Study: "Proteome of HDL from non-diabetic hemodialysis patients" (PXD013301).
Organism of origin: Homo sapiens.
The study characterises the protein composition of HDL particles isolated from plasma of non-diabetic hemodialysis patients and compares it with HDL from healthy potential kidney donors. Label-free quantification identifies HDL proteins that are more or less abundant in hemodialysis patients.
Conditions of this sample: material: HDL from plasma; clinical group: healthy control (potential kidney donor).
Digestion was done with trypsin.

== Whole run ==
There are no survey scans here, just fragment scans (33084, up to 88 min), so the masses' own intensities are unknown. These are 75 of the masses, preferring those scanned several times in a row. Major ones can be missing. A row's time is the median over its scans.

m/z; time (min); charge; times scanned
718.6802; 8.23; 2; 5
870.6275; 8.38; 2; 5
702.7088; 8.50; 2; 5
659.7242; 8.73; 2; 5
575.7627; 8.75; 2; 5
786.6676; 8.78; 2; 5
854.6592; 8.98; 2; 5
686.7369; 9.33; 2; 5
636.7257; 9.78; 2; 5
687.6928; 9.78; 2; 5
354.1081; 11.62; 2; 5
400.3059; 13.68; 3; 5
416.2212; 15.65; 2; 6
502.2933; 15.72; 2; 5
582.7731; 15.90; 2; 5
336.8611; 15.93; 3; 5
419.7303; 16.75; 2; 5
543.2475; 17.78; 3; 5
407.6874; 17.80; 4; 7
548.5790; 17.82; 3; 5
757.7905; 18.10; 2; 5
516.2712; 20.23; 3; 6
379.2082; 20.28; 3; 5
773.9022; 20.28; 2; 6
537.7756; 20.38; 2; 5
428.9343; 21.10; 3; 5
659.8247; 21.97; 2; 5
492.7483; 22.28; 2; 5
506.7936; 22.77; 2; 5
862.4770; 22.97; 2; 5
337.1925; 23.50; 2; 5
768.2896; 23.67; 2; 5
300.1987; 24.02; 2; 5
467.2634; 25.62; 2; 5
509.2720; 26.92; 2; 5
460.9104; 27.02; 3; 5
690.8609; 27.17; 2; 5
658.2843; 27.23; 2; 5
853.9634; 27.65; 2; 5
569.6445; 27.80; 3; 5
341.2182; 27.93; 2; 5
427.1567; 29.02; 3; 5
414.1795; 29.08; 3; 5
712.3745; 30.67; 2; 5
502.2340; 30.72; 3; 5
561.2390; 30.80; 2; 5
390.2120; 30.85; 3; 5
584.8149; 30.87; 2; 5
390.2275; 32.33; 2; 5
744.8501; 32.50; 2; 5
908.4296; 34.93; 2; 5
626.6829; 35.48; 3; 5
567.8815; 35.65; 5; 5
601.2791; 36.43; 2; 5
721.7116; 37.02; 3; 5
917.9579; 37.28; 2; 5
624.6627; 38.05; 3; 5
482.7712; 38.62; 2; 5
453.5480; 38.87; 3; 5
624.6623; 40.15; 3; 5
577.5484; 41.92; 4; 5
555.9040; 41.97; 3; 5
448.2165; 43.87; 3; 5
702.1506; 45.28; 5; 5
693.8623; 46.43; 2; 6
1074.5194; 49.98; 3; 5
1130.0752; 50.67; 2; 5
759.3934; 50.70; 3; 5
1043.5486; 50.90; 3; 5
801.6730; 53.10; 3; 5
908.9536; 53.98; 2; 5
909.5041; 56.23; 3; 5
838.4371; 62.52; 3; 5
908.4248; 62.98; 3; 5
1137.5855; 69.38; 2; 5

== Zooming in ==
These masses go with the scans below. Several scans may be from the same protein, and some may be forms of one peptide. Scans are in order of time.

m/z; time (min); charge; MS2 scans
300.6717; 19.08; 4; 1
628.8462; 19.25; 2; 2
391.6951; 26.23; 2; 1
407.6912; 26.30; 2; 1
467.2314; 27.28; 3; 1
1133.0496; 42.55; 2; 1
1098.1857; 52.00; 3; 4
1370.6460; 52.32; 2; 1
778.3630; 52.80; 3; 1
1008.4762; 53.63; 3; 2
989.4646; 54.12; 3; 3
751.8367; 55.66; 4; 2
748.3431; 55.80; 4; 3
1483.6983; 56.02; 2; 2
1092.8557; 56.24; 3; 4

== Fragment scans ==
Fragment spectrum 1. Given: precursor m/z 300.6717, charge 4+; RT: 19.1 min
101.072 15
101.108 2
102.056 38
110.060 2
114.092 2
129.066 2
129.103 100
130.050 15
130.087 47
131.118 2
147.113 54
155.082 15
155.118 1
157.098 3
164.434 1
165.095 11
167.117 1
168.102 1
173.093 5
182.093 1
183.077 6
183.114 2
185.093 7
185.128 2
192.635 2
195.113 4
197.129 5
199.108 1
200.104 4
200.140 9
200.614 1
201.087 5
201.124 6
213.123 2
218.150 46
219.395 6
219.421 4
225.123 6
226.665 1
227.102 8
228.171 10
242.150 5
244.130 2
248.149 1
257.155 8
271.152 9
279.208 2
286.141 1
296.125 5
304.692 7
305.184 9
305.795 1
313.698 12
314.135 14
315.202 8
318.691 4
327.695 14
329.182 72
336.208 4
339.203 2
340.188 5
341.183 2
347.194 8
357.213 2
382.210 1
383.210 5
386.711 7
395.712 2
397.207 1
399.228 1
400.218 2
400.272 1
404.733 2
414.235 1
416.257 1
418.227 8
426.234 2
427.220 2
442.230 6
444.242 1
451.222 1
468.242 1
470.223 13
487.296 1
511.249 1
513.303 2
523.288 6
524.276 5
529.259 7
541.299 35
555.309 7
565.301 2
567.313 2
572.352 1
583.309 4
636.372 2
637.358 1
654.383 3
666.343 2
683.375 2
Top hit: VKSPELQAEAK
How sure: confident
Source protein: Apolipoprotein A-II (APOA2, P02652)
Interpreted peaks:
Imm-Q: 101.072
Imm-K: 101.108
Imm-E: 102.056
y1-H2O: 129.103
y1-NH3: 130.087
y1: 147.113
internal-SP-CO: 157.098
y3-H2O++: 165.095
internal-AE-CO: 173.093
internal-AE-H2O: 183.077
internal-SP: 185.093
internal-PE-CO: 199.108
internal-QA: 200.104
y2-H2O: 200.140
y4-H2O++: 200.614
internal-AE: 201.087
y2-NH3: 201.124
y2: 218.150
internal-PE: 227.102
b2: 228.171
internal-LQ: 242.150
b5++: 271.152
internal-SPE-H2O: 296.125
internal-SPE: 314.135
b3: 315.202
b6-H2O++: 318.691
b6++: 327.695
y3-H2O: 329.182
internal-PEL: 340.188
y3: 347.194
b7-NH3++: 383.210
y4-H2O: 400.218
y4: 418.227
internal-SPEL: 427.220
internal-KSPE: 442.230
internal-PELQ: 468.242
a5: 513.303
b5-H2O: 523.288
b5-NH3: 524.276
y5-NH3: 529.259
b5: 541.299
b6-H2O: 636.372
b6-NH3: 637.358
b6: 654.383

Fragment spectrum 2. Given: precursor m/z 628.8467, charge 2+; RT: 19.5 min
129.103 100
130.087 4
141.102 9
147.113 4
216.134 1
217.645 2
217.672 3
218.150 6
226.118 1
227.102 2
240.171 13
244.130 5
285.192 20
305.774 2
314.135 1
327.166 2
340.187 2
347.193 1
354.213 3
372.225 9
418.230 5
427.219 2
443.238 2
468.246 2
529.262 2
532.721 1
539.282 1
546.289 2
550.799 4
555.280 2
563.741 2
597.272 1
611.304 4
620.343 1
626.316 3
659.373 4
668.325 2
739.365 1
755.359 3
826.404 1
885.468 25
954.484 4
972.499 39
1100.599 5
Compared with scan 1, the neutral mass is about 57.02 Da heavier. Recurring here: that scan's y1, y2, y3 and y4. Moved by the same mass: that scan's b2 to 285.192, b3 to 372.225.
Top hit: [Carbamidomethyl]-VKSPELQAEAK
How sure: fairly confident
Source protein: Apolipoprotein A-II (APOA2, P02652)
Interpreted peaks:
a1: 129.103
y1-NH3: 130.087
y1: 147.113
internal-KS: 216.134
y2: 218.150
internal-PE: 227.102
b2: 285.192
internal-SPE: 314.135
internal-PEL: 340.187
y3: 347.193
b3-H2O: 354.213
b3: 372.225
y4: 418.230
internal-SPEL: 427.219
y8++: 443.238
internal-PELQ: 468.246
y5-NH3: 529.262
internal-PELQA: 539.282
y5: 546.289
y10++: 550.799
y6: 659.373
internal-PELQAE: 668.325
y8: 885.468
y9-H2O: 954.484
y9: 972.499
y10: 1100.599

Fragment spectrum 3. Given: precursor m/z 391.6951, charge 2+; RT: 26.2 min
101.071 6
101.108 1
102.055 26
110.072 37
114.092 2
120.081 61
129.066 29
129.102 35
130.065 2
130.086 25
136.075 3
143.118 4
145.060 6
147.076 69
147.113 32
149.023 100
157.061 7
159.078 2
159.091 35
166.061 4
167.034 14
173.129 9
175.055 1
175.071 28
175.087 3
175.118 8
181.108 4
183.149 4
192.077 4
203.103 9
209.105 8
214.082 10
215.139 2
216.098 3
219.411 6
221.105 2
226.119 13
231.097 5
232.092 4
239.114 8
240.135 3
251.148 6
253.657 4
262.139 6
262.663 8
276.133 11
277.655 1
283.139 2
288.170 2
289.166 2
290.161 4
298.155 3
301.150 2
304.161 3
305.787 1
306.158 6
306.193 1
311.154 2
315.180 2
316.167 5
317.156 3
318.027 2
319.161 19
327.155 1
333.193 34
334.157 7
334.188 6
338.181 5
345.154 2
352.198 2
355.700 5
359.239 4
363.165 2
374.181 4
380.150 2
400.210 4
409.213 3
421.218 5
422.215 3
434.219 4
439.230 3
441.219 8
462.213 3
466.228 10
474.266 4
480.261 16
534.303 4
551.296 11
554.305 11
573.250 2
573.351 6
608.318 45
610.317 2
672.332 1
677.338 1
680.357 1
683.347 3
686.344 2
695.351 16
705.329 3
Top hit: SSGAFWK
How sure: confident
Source protein: Zinc-alpha-2-glycoprotein (AZGP1, P25311)
Interpreted peaks:
internal-GA-CO: 101.071
Imm-K: 101.108
Imm-F: 120.081
internal-GA: 129.066
y1-H2O: 129.102
y1-NH3: 130.086
internal-SG: 145.060
a2: 147.076
y1: 147.113
b2-H2O: 157.061
Imm-W: 159.091
b2: 175.071
b3-H2O: 214.082
internal-SGA: 216.098
b3: 232.092
internal-GAF: 276.133
internal-FW-CO: 306.158
y2-H2O: 315.180
y2-NH3: 316.167
y2: 333.193
internal-FW: 334.157
internal-SGAF: 363.165
internal-GAFW: 462.213
y3: 480.261
y4: 551.296
y5: 608.318
y6-H2O: 677.338
y6: 695.351

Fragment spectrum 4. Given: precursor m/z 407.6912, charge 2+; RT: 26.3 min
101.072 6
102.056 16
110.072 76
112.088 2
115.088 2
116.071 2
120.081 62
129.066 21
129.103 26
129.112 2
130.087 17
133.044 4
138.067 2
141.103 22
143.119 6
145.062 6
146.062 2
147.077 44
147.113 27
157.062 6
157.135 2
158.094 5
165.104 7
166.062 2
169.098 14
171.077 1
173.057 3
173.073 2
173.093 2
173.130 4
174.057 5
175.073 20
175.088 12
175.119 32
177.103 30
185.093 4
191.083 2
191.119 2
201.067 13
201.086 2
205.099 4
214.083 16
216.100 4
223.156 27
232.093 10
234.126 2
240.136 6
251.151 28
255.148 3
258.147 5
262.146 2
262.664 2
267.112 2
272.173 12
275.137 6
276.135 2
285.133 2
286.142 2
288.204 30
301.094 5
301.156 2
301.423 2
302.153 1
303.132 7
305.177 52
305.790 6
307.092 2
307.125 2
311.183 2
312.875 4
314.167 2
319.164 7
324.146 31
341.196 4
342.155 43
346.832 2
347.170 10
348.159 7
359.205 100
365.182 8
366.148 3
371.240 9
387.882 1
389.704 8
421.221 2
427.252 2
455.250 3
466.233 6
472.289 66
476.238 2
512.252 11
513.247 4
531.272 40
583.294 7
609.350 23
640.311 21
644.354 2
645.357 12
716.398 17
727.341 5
Relative to scan 3, the neutral mass is about 31.99 Da heavier. Shared peaks include scan 3's b2, b3 and y1. Moved by the same mass: that scan's y2 to 365.182, y3 to 512.252, y4 to 583.294, y5 to 640.311, y6 to 727.341.
Top hit: SSGAFW[Dioxidation]K
How sure: fairly confident
Source protein: Zinc-alpha-2-glycoprotein (AZGP1, P25311)
Interpreted peaks:
Imm-F: 120.081
y1-H2O: 129.103
y1-NH3: 130.087
a2: 147.077
y1: 147.113
b2-H2O: 157.062
b2: 175.073
b3-H2O: 214.083
internal-SGA: 216.100
b3: 232.093
a4: 275.137
internal-GAF: 276.135
b4: 303.132
y2-H2O: 347.170
y2-NH3: 348.159
y2: 365.182
y3: 512.252
y4: 583.294
y5: 640.311
y6: 727.341

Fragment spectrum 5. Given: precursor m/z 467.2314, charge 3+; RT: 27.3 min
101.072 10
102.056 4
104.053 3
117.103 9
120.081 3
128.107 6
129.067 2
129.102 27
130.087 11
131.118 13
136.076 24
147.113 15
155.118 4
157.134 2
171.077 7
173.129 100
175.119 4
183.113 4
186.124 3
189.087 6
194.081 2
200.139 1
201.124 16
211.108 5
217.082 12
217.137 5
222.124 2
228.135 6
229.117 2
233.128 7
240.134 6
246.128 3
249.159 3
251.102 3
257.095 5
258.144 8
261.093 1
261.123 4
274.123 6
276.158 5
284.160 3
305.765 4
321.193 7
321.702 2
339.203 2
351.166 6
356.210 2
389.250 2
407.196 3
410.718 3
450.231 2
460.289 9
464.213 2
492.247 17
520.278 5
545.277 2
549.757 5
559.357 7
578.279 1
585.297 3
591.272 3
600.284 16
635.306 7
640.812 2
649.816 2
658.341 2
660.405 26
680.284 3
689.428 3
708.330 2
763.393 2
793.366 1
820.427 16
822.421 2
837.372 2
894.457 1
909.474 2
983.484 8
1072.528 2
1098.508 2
Top hit: TVTDYGKDLMEK
How sure: confident
Source protein: Apolipoprotein A-II (APOA2, P02652)
Interpreted peaks:
Imm-E: 102.056
Imm-M: 104.053
y1-H2O: 129.102
y1-NH3: 130.087
Imm-Y: 136.076
y1: 147.113
a2: 173.129
b2-H2O: 183.113
internal-GK: 186.124
internal-TD-CO: 189.087
b2: 201.124
internal-TD: 217.082
internal-DL: 229.117
y2-H2O: 258.144
y2: 276.158
b3-H2O: 284.160
y3: 407.196
y7++: 410.718
internal-DYGK: 464.213
y8++: 492.247
y4: 520.278
y9++: 549.757
y10-H2O++: 591.272
y10++: 600.284
y5: 635.306
y11-H2O++: 640.812
y11++: 649.816
y6: 763.393
y7: 820.427
y8: 983.484
y9: 1098.508

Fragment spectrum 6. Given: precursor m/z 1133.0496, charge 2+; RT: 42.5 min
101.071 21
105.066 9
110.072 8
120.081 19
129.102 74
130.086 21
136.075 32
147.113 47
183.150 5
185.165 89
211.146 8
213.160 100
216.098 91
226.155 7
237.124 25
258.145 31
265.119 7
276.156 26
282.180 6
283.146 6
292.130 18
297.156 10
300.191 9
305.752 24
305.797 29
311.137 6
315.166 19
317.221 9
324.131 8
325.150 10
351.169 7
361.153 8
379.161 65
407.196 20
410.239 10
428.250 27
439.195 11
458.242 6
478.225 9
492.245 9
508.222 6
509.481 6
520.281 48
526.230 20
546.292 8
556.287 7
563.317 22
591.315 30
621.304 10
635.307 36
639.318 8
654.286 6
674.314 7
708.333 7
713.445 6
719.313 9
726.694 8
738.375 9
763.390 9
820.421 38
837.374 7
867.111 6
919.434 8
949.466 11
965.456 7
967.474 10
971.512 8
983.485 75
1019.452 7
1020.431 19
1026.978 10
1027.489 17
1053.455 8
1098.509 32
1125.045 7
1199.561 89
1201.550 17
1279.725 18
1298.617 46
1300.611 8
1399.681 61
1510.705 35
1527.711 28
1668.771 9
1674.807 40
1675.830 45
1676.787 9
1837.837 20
Relative to scan 5, this peptide measures about 865.41 Da heavier. Recurring here: that scan's y2, y3, y4, y5, y6, y7, y8 and y9.
Top hit: LVSQYFQTVTDYGKDLMEK
How sure: fairly confident
Source protein: Apolipoprotein A-II (APOA2, P02652)
Interpreted peaks:
Imm-Q: 101.071
Imm-F: 120.081
y1-H2O: 129.102
y1-NH3: 130.086
Imm-Y: 136.075
y1: 147.113
a2: 185.165
b2: 213.160
internal-SQ: 216.098
y2-H2O: 258.145
y2: 276.156
b3-H2O: 282.180
internal-YF-CO: 283.146
internal-QY: 292.130
internal-VSQ-H2O: 297.156
b3: 300.191
internal-YF: 311.137
internal-VSQ: 315.166
internal-SQY-H2O: 361.153
internal-SQY: 379.161
y3: 407.196
b4-H2O: 410.239
b4: 428.250
internal-QYF: 439.195
y4: 520.281
internal-SQYF: 526.230
a5: 563.317
b5: 591.315
y5: 635.307
b6: 738.375
y6: 763.390
y7: 820.421
y15++: 919.434
b8-H2O: 949.466
b8: 967.474
y8: 983.485
y17++: 1026.978
y9: 1098.509
y10: 1199.561
y11: 1298.617
y12: 1399.681
y13-NH3: 1510.705
y13: 1527.711
y14: 1674.807
y15: 1837.837

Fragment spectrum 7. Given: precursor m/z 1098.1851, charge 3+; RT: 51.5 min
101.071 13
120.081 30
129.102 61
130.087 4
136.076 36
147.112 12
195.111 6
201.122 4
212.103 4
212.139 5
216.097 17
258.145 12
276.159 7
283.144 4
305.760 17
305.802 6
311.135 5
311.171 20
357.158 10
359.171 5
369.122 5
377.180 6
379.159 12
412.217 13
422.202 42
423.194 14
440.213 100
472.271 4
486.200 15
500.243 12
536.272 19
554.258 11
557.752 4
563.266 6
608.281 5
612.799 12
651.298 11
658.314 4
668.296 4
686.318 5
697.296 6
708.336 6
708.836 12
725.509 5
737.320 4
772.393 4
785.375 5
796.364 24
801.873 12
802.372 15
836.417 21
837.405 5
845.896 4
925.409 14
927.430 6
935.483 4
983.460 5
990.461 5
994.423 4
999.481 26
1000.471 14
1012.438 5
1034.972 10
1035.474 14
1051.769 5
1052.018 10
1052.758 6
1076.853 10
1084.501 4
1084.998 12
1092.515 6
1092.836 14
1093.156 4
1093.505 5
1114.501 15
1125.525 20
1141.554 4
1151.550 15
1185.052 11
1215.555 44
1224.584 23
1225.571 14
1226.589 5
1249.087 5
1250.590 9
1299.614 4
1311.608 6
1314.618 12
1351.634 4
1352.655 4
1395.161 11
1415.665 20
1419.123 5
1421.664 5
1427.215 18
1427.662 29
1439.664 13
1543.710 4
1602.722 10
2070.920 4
Top hit: [Gln->pyro-Glu]-QAKEPC[Carbamidomethyl]VESLVSQYFQTVTDYGKDLM[Oxidation]EK
How sure: confident
Source protein: Apolipoprotein A-II (APOA2, P02652)
Interpreted peaks:
Imm-Q: 101.071
Imm-F: 120.081
y1-H2O: 129.102
y1-NH3: 130.087
Imm-Y: 136.076
y1: 147.112
internal-SL: 201.122
internal-SQ: 216.097
y2-H2O: 258.145
y2: 276.159
internal-YF-CO: 283.144
internal-YF: 311.135
b3: 311.171
internal-PC[Carbamidomethyl]V: 357.158
internal-FQT-H2O: 359.171
internal-FQT: 377.180
internal-SQY: 379.159
a4: 412.217
b4-H2O: 422.202
y3: 423.194
b4: 440.213
y4-CH4SO: 472.271
internal-EPC[Carbamidomethyl]V: 486.200
y8++: 500.243
y4: 536.272
b10-H2O++: 554.258
y9++: 557.752
b10++: 563.266
y10++: 608.281
b11++: 612.799
y5: 651.298
internal-PC[Carbamidomethyl]VESL: 686.318
b6: 697.296
y12++: 708.336
b7: 796.364
b14++: 801.873
b14++ M+1: 802.372
y7: 836.417
y14++: 845.896
b8: 925.409
y15++: 927.430
y8-CH4SO: 935.483
b9-H2O: 994.423
y8: 999.481
b9: 1012.438
y17++: 1034.972
y17++ M+1: 1035.474
prec-CH4SO+++: 1076.853
y18++: 1084.501
prec-NH3+++: 1092.515
y9: 1114.501
b10: 1125.525
y10-CH4SO: 1151.550
y10: 1215.555
b11: 1224.584
y21++: 1249.087
b12: 1311.608
y11: 1314.618
y12: 1415.665
b13-H2O: 1421.664
b13: 1439.664
y13: 1543.710
b14: 1602.722

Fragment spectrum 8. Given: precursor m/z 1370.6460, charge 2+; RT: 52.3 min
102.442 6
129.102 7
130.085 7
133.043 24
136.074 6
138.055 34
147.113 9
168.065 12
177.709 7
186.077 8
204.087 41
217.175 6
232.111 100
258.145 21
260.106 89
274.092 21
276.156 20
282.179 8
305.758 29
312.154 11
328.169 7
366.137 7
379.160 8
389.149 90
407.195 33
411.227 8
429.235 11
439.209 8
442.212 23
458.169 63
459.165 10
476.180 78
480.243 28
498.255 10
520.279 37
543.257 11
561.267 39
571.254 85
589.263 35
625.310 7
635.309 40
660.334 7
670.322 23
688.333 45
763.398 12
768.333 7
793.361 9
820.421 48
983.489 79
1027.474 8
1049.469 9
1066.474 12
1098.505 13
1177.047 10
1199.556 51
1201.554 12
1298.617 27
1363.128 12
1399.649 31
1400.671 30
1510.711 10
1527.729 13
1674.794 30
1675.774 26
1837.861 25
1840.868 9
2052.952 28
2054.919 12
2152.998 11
Against scan 6, this peptide measures about 475.19 Da heavier. Shared peaks include that scan's y7, y8, y9, y10, y11, y13, y14 and y15.
Top hit: C[Carbamidomethyl]VESLVSQYFQTVTDYGKDLMEK
How sure: confident
Source protein: Apolipoprotein A-II (APOA2, P02652)
Interpreted peaks:
y1-H2O: 129.102
y1-NH3: 130.085
a1: 133.043
Imm-Y: 136.074
y1: 147.113
a2: 232.111
y2-H2O: 258.145
b2: 260.106
y2: 276.156
internal-SQY: 379.160
b3: 389.149
y3: 407.195
internal-VESL: 429.235
b4-H2O: 458.169
b4: 476.180
y4: 520.279
a5: 561.267
b5-H2O: 571.254
b5: 589.263
y5: 635.309
a6: 660.334
b6-H2O: 670.322
b6: 688.333
y6: 763.398
y7: 820.421
y8: 983.489
b9-NH3: 1049.469
b9: 1066.474
y9: 1098.505
y10: 1199.556
y11: 1298.617
y13-NH3: 1510.711
y13: 1527.729
y14: 1674.794
y15: 1837.861
y17: 2052.952

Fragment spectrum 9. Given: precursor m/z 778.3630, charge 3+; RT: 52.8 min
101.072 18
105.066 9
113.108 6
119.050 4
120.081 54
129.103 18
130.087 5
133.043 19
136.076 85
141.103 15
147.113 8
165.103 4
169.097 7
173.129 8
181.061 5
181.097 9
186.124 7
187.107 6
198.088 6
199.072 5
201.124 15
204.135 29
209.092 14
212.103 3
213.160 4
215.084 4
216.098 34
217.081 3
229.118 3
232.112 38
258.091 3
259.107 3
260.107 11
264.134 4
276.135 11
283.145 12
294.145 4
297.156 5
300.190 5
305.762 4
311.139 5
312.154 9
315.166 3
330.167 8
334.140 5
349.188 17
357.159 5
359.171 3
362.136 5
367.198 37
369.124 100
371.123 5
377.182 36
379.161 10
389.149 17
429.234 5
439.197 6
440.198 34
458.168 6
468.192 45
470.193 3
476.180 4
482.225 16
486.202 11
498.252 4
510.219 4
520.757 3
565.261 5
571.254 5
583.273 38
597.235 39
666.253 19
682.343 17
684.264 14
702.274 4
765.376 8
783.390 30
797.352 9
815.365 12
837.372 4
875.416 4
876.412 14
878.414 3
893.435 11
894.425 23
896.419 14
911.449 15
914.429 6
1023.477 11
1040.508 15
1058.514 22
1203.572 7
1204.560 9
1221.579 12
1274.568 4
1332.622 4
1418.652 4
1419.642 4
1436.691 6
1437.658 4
Top hit: no peptide assigned

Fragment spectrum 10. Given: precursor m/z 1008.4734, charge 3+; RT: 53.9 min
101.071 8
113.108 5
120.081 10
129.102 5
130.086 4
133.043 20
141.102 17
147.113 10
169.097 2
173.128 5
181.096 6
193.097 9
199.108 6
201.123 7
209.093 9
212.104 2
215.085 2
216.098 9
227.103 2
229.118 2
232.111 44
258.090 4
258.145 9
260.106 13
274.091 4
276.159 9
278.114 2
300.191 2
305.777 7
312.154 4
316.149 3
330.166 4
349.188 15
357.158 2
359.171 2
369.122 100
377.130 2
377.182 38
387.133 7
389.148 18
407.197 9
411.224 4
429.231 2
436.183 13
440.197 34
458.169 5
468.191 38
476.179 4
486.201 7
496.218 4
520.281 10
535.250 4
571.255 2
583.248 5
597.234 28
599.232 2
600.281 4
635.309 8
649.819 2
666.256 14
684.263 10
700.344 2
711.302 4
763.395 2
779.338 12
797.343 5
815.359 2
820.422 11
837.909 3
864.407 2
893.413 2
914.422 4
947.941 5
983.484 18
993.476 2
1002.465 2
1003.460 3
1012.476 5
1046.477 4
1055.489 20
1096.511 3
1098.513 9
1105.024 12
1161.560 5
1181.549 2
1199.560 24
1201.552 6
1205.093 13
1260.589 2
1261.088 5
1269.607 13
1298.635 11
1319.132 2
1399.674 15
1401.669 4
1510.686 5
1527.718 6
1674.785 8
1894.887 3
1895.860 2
Top hit: none found

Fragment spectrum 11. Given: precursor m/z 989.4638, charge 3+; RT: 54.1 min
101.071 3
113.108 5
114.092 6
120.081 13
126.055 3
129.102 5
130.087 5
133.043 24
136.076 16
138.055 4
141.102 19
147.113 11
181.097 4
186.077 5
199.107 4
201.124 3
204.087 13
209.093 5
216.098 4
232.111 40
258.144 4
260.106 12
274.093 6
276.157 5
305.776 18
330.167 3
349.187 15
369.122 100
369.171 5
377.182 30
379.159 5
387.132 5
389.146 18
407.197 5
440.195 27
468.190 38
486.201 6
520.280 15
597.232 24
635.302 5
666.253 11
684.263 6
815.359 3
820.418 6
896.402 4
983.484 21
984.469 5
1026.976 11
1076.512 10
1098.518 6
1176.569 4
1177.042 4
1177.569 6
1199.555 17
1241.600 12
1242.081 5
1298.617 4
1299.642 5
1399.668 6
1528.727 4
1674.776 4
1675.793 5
Compared with scan 8, this peptide measures about 226.09 Da heavier. The peaks in common include scan 8's y4, y5, y7, y8, y9, y10, y11 and y14. Shifted by that mass: scan 8's b2 to 486.201 (b4 here), b5 to 815.359 (b7 here).
Top hit: EPC[Carbamidomethyl]VESLVSQYFQTVTDYGKDLMEK
How sure: confident
Source protein: Apolipoprotein A-II (APOA2, P02652)
Interpreted peaks:
Imm-Q: 101.071
Imm-F: 120.081
y1-H2O: 129.102
y1-NH3: 130.087
Imm-C(cam): 133.043
Imm-Y: 136.076
y1: 147.113
a2: 199.107
internal-SL: 201.124
b2-H2O: 209.093
internal-SQ: 216.098
internal-C[Carbamidomethyl]V-CO: 232.111
y2-H2O: 258.144
internal-C[Carbamidomethyl]V: 260.106
y2: 276.157
internal-ESL: 330.167
internal-YGK: 349.187
b3-H2O: 369.122
internal-FQT: 377.182
internal-SQY: 379.159
b3: 387.132
internal-C[Carbamidomethyl]VE: 389.146
y3: 407.197
b4-H2O: 468.190
b4: 486.201
y4: 520.280
b5-H2O: 597.232
y5: 635.302
b6-H2O: 684.263
b7: 815.359
y7: 820.418
b8-H2O: 896.402
y8: 983.484
y17++: 1026.976
y18++: 1076.512
y9: 1098.518
y20++: 1176.569
y10: 1199.555
y11: 1298.617
y12: 1399.668
y14: 1674.776
y14 M+1: 1675.793

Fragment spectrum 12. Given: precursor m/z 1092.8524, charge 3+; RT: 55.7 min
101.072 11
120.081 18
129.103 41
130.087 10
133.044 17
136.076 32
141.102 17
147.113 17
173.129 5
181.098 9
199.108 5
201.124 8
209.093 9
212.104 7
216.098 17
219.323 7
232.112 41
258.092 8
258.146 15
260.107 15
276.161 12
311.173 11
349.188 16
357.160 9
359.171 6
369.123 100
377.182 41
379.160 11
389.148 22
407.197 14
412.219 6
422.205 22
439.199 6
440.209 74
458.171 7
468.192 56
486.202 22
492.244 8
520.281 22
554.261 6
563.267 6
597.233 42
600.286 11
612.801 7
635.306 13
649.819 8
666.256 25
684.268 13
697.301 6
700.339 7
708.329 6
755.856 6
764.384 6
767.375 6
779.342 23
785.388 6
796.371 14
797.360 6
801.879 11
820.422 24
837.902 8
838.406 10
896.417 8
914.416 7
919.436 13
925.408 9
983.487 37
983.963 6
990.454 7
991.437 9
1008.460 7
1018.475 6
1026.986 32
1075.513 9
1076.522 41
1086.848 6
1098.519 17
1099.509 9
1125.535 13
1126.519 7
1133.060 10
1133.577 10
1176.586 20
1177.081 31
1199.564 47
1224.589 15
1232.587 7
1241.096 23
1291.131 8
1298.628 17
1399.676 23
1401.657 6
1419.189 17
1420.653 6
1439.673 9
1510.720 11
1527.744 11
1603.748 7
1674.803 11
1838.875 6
Compared with scan 7, this peptide measures about 16.00 Da lighter. Recurring here: scan 7's b10, b10++, b11, b11++, b13, b14++, y1 and y2. Moved by the same mass: that scan's y3 to 407.197, y4 to 520.281, y5 to 635.306, y7 to 820.422, y8 to 983.487.
Top hit: [Gln->pyro-Glu]-QAKEPC[Carbamidomethyl]VESLVSQYFQTVTDYGKDLMEK
How sure: confident
Source protein: Apolipoprotein A-II (APOA2, P02652)
Interpreted peaks:
Imm-Q: 101.072
Imm-F: 120.081
y1-H2O: 129.103
y1-NH3: 130.087
Imm-C(cam): 133.044
Imm-Y: 136.076
y1: 147.113
internal-SL-CO: 173.129
internal-SL: 201.124
internal-SQ: 216.098
internal-C[Carbamidomethyl]V-CO: 232.112
internal-PC[Carbamidomethyl]: 258.092
y2-H2O: 258.146
internal-C[Carbamidomethyl]V: 260.107
y2: 276.161
b3: 311.173
internal-YGK: 349.188
internal-PC[Carbamidomethyl]V: 357.160
internal-FQT-H2O: 359.171
internal-FQT: 377.182
internal-SQY: 379.160
internal-C[Carbamidomethyl]VE: 389.148
y3: 407.197
a4: 412.219
b4-H2O: 422.205
internal-QYF: 439.199
b4: 440.209
internal-EPC[Carbamidomethyl]V: 486.202
y8++: 492.244
y4: 520.281
b10-H2O++: 554.261
b10++: 563.267
y10++: 600.286
b11++: 612.801
y5: 635.306
y11++: 649.819
b6: 697.301
y12++: 700.339
y13-NH3++: 755.856
y13++: 764.384
b7-NH3: 779.342
b7: 796.371
b14++: 801.879
y7: 820.422
y14++: 837.902
y14++ M+1: 838.406
y15++: 919.436
b8: 925.408
y8: 983.487
y17-NH3++: 1018.475
y17++: 1026.986
y18++: 1076.522
prec-H2O+++: 1086.848
y9: 1098.519
b10: 1125.535
y19++: 1133.060
y20++: 1176.586
y20++ M+1: 1177.081
y10: 1199.564
b11: 1224.589
y21-NH3++: 1232.587
y21++: 1241.096
y11: 1298.628
y12: 1399.676
y24++: 1419.189
b13: 1439.673
y13-NH3: 1510.720
y13: 1527.744
y14: 1674.803

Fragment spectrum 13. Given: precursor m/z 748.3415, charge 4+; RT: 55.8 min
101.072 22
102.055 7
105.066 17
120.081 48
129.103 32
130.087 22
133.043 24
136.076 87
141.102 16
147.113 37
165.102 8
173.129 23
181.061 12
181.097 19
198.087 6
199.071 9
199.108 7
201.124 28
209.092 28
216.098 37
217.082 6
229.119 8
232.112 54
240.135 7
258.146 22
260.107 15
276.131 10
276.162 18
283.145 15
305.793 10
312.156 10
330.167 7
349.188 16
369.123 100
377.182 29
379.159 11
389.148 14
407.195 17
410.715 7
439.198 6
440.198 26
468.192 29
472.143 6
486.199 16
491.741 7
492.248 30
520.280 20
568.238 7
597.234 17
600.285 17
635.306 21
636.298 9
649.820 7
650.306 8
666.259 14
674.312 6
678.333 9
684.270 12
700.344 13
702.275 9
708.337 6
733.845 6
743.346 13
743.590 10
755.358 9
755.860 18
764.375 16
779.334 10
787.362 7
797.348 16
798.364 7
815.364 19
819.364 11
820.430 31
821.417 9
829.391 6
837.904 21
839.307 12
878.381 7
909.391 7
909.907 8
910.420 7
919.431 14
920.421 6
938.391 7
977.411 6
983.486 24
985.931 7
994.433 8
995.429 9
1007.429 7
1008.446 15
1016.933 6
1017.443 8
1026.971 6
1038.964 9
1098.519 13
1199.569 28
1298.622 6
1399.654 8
Against scan 11, this peptide measures about 23.97 Da heavier. Recurring here: scan 11's y5, y7, y8, y9, y10, y11, y12 and y17++. Moved by the same mass: that scan's b7 to 839.307.
Top hit: EPC[Carbamidomethyl]VESLVSQYFQTVTDYGKDLMEK plus an aluminium ion in place of three protons (+23.958 Da), site not determined
How sure: fairly confident
Source protein: Apolipoprotein A-II (APOA2, P02652)
Interpreted peaks:
Imm-Q: 101.072
a1: 102.055
Imm-F: 120.081
y1-H2O: 129.103
y1-NH3: 130.087
Imm-C(cam): 133.043
Imm-Y: 136.076
y1: 147.113
internal-SL-CO: 173.129
internal-SQ-H2O: 198.087
internal-TD-H2O: 199.071
a2: 199.108
internal-SL: 201.124
b2-H2O: 209.092
internal-SQ: 216.098
internal-TD: 217.082
internal-DL: 229.119
internal-C[Carbamidomethyl]V-CO: 232.112
y2-H2O: 258.146
internal-C[Carbamidomethyl]V: 260.107
internal-YGK: 349.188
b3-H2O: 369.123
internal-FQT: 377.182
internal-SQY: 379.159
y3: 407.195
y7++: 410.715
internal-QYF: 439.198
b4-H2O: 468.192
b4: 486.199
y8++: 492.248
y4: 520.280
y10++: 600.285
y5: 635.306
y11++: 649.820
y12++: 700.344
y13-H2O++: 755.358
y13-NH3++: 755.860
y13++: 764.375
y7: 820.430
y14-NH3++: 829.391
y14++: 837.904
b7: 839.307
y15-H2O++: 910.420
y15++: 919.431
b8: 938.391
y8: 983.486
y17++: 1026.971
y9: 1098.519
y10: 1199.569
y11: 1298.622
y12: 1399.654

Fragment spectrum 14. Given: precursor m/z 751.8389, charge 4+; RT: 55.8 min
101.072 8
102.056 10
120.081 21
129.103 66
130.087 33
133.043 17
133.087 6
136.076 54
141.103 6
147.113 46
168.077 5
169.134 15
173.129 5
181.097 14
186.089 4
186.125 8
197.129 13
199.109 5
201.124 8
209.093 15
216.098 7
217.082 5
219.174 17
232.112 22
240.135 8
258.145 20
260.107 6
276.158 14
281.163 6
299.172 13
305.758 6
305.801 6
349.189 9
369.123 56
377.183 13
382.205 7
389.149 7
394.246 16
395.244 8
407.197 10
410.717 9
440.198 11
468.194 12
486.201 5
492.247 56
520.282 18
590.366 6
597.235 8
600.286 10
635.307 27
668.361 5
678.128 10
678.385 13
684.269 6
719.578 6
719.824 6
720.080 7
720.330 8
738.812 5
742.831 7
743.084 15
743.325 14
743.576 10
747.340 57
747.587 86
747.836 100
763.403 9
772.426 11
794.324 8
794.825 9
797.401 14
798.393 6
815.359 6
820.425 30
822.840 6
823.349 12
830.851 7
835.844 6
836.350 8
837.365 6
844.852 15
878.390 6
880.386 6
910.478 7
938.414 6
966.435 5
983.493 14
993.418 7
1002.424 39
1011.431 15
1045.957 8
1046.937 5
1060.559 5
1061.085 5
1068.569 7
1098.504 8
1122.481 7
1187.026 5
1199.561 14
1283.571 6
Top hit: no reliable match

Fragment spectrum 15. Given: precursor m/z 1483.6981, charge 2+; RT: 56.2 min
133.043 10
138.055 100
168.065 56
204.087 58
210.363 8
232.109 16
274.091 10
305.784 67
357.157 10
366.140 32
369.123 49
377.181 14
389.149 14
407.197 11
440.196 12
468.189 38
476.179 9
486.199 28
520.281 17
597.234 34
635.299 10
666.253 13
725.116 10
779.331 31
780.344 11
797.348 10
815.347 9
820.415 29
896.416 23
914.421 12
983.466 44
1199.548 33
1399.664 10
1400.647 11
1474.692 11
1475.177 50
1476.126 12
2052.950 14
Same neutral mass as scan 11, in a different charge state, but 2 min later. The peaks in common include that scan's b4, b7, y3, y4, y5, y7, y10 and y12.
Top hit: EPC[Carbamidomethyl]VESLVSQYFQTVTDYGKDLMEK
How sure: fairly confident
Source protein: Apolipoprotein A-II (APOA2, P02652)
Interpreted peaks:
Imm-C(cam): 133.043
internal-PC[Carbamidomethyl]V: 357.157
b3-H2O: 369.123
internal-FQT: 377.181
y3: 407.197
b4-H2O: 468.189
internal-C[Carbamidomethyl]VES: 476.179
b4: 486.199
y4: 520.281
b5-H2O: 597.234
y5: 635.299
b7-H2O: 797.348
b7: 815.347
y7: 820.415
b8-H2O: 896.416
b8: 914.421
y16++: 983.466
y10: 1199.548
y12: 1399.664
prec-H2O++: 1474.692
prec-NH3++: 1475.177
y17: 2052.950

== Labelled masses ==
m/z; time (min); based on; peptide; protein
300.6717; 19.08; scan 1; VKSPELQAEAK; APOA2
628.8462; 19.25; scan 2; [Carbamidomethyl]-VKSPELQAEAK; APOA2
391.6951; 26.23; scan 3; SSGAFWK; AZGP1
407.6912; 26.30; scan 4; SSGAFW[Dioxidation]K; AZGP1
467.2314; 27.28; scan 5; TVTDYGKDLMEK; APOA2
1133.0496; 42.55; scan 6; LVSQYFQTVTDYGKDLMEK; APOA2
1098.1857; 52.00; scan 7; [Gln->pyro-Glu]-QAKEPC[Carbamidomethyl]VESLVSQYFQTVTDYGKDLM[Oxidation]EK; APOA2
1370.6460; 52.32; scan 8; C[Carbamidomethyl]VESLVSQYFQTVTDYGKDLMEK; APOA2
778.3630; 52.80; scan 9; unassigned; -
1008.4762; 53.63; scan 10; unassigned; -
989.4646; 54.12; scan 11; EPC[Carbamidomethyl]VESLVSQYFQTVTDYGKDLMEK; APOA2
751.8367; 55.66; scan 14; unassigned; -
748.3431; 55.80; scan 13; EPC[Carbamidomethyl]VESLVSQYFQTVTDYGKDLMEK plus an aluminium ion in place of three protons (+23.958 Da), site not determined; APOA2
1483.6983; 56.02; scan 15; EPC[Carbamidomethyl]VESLVSQYFQTVTDYGKDLMEK; APOA2
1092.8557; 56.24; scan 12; [Gln->pyro-Glu]-QAKEPC[Carbamidomethyl]VESLVSQYFQTVTDYGKDLMEK; APOA2

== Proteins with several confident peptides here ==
- Scans 1, 2, 5, 6, 7, 8, 11, 12, 13 and 15: 6 peptides of Apolipoprotein A-II (APOA2, P02652). These scans cover residues 24-62 of its 100 residues.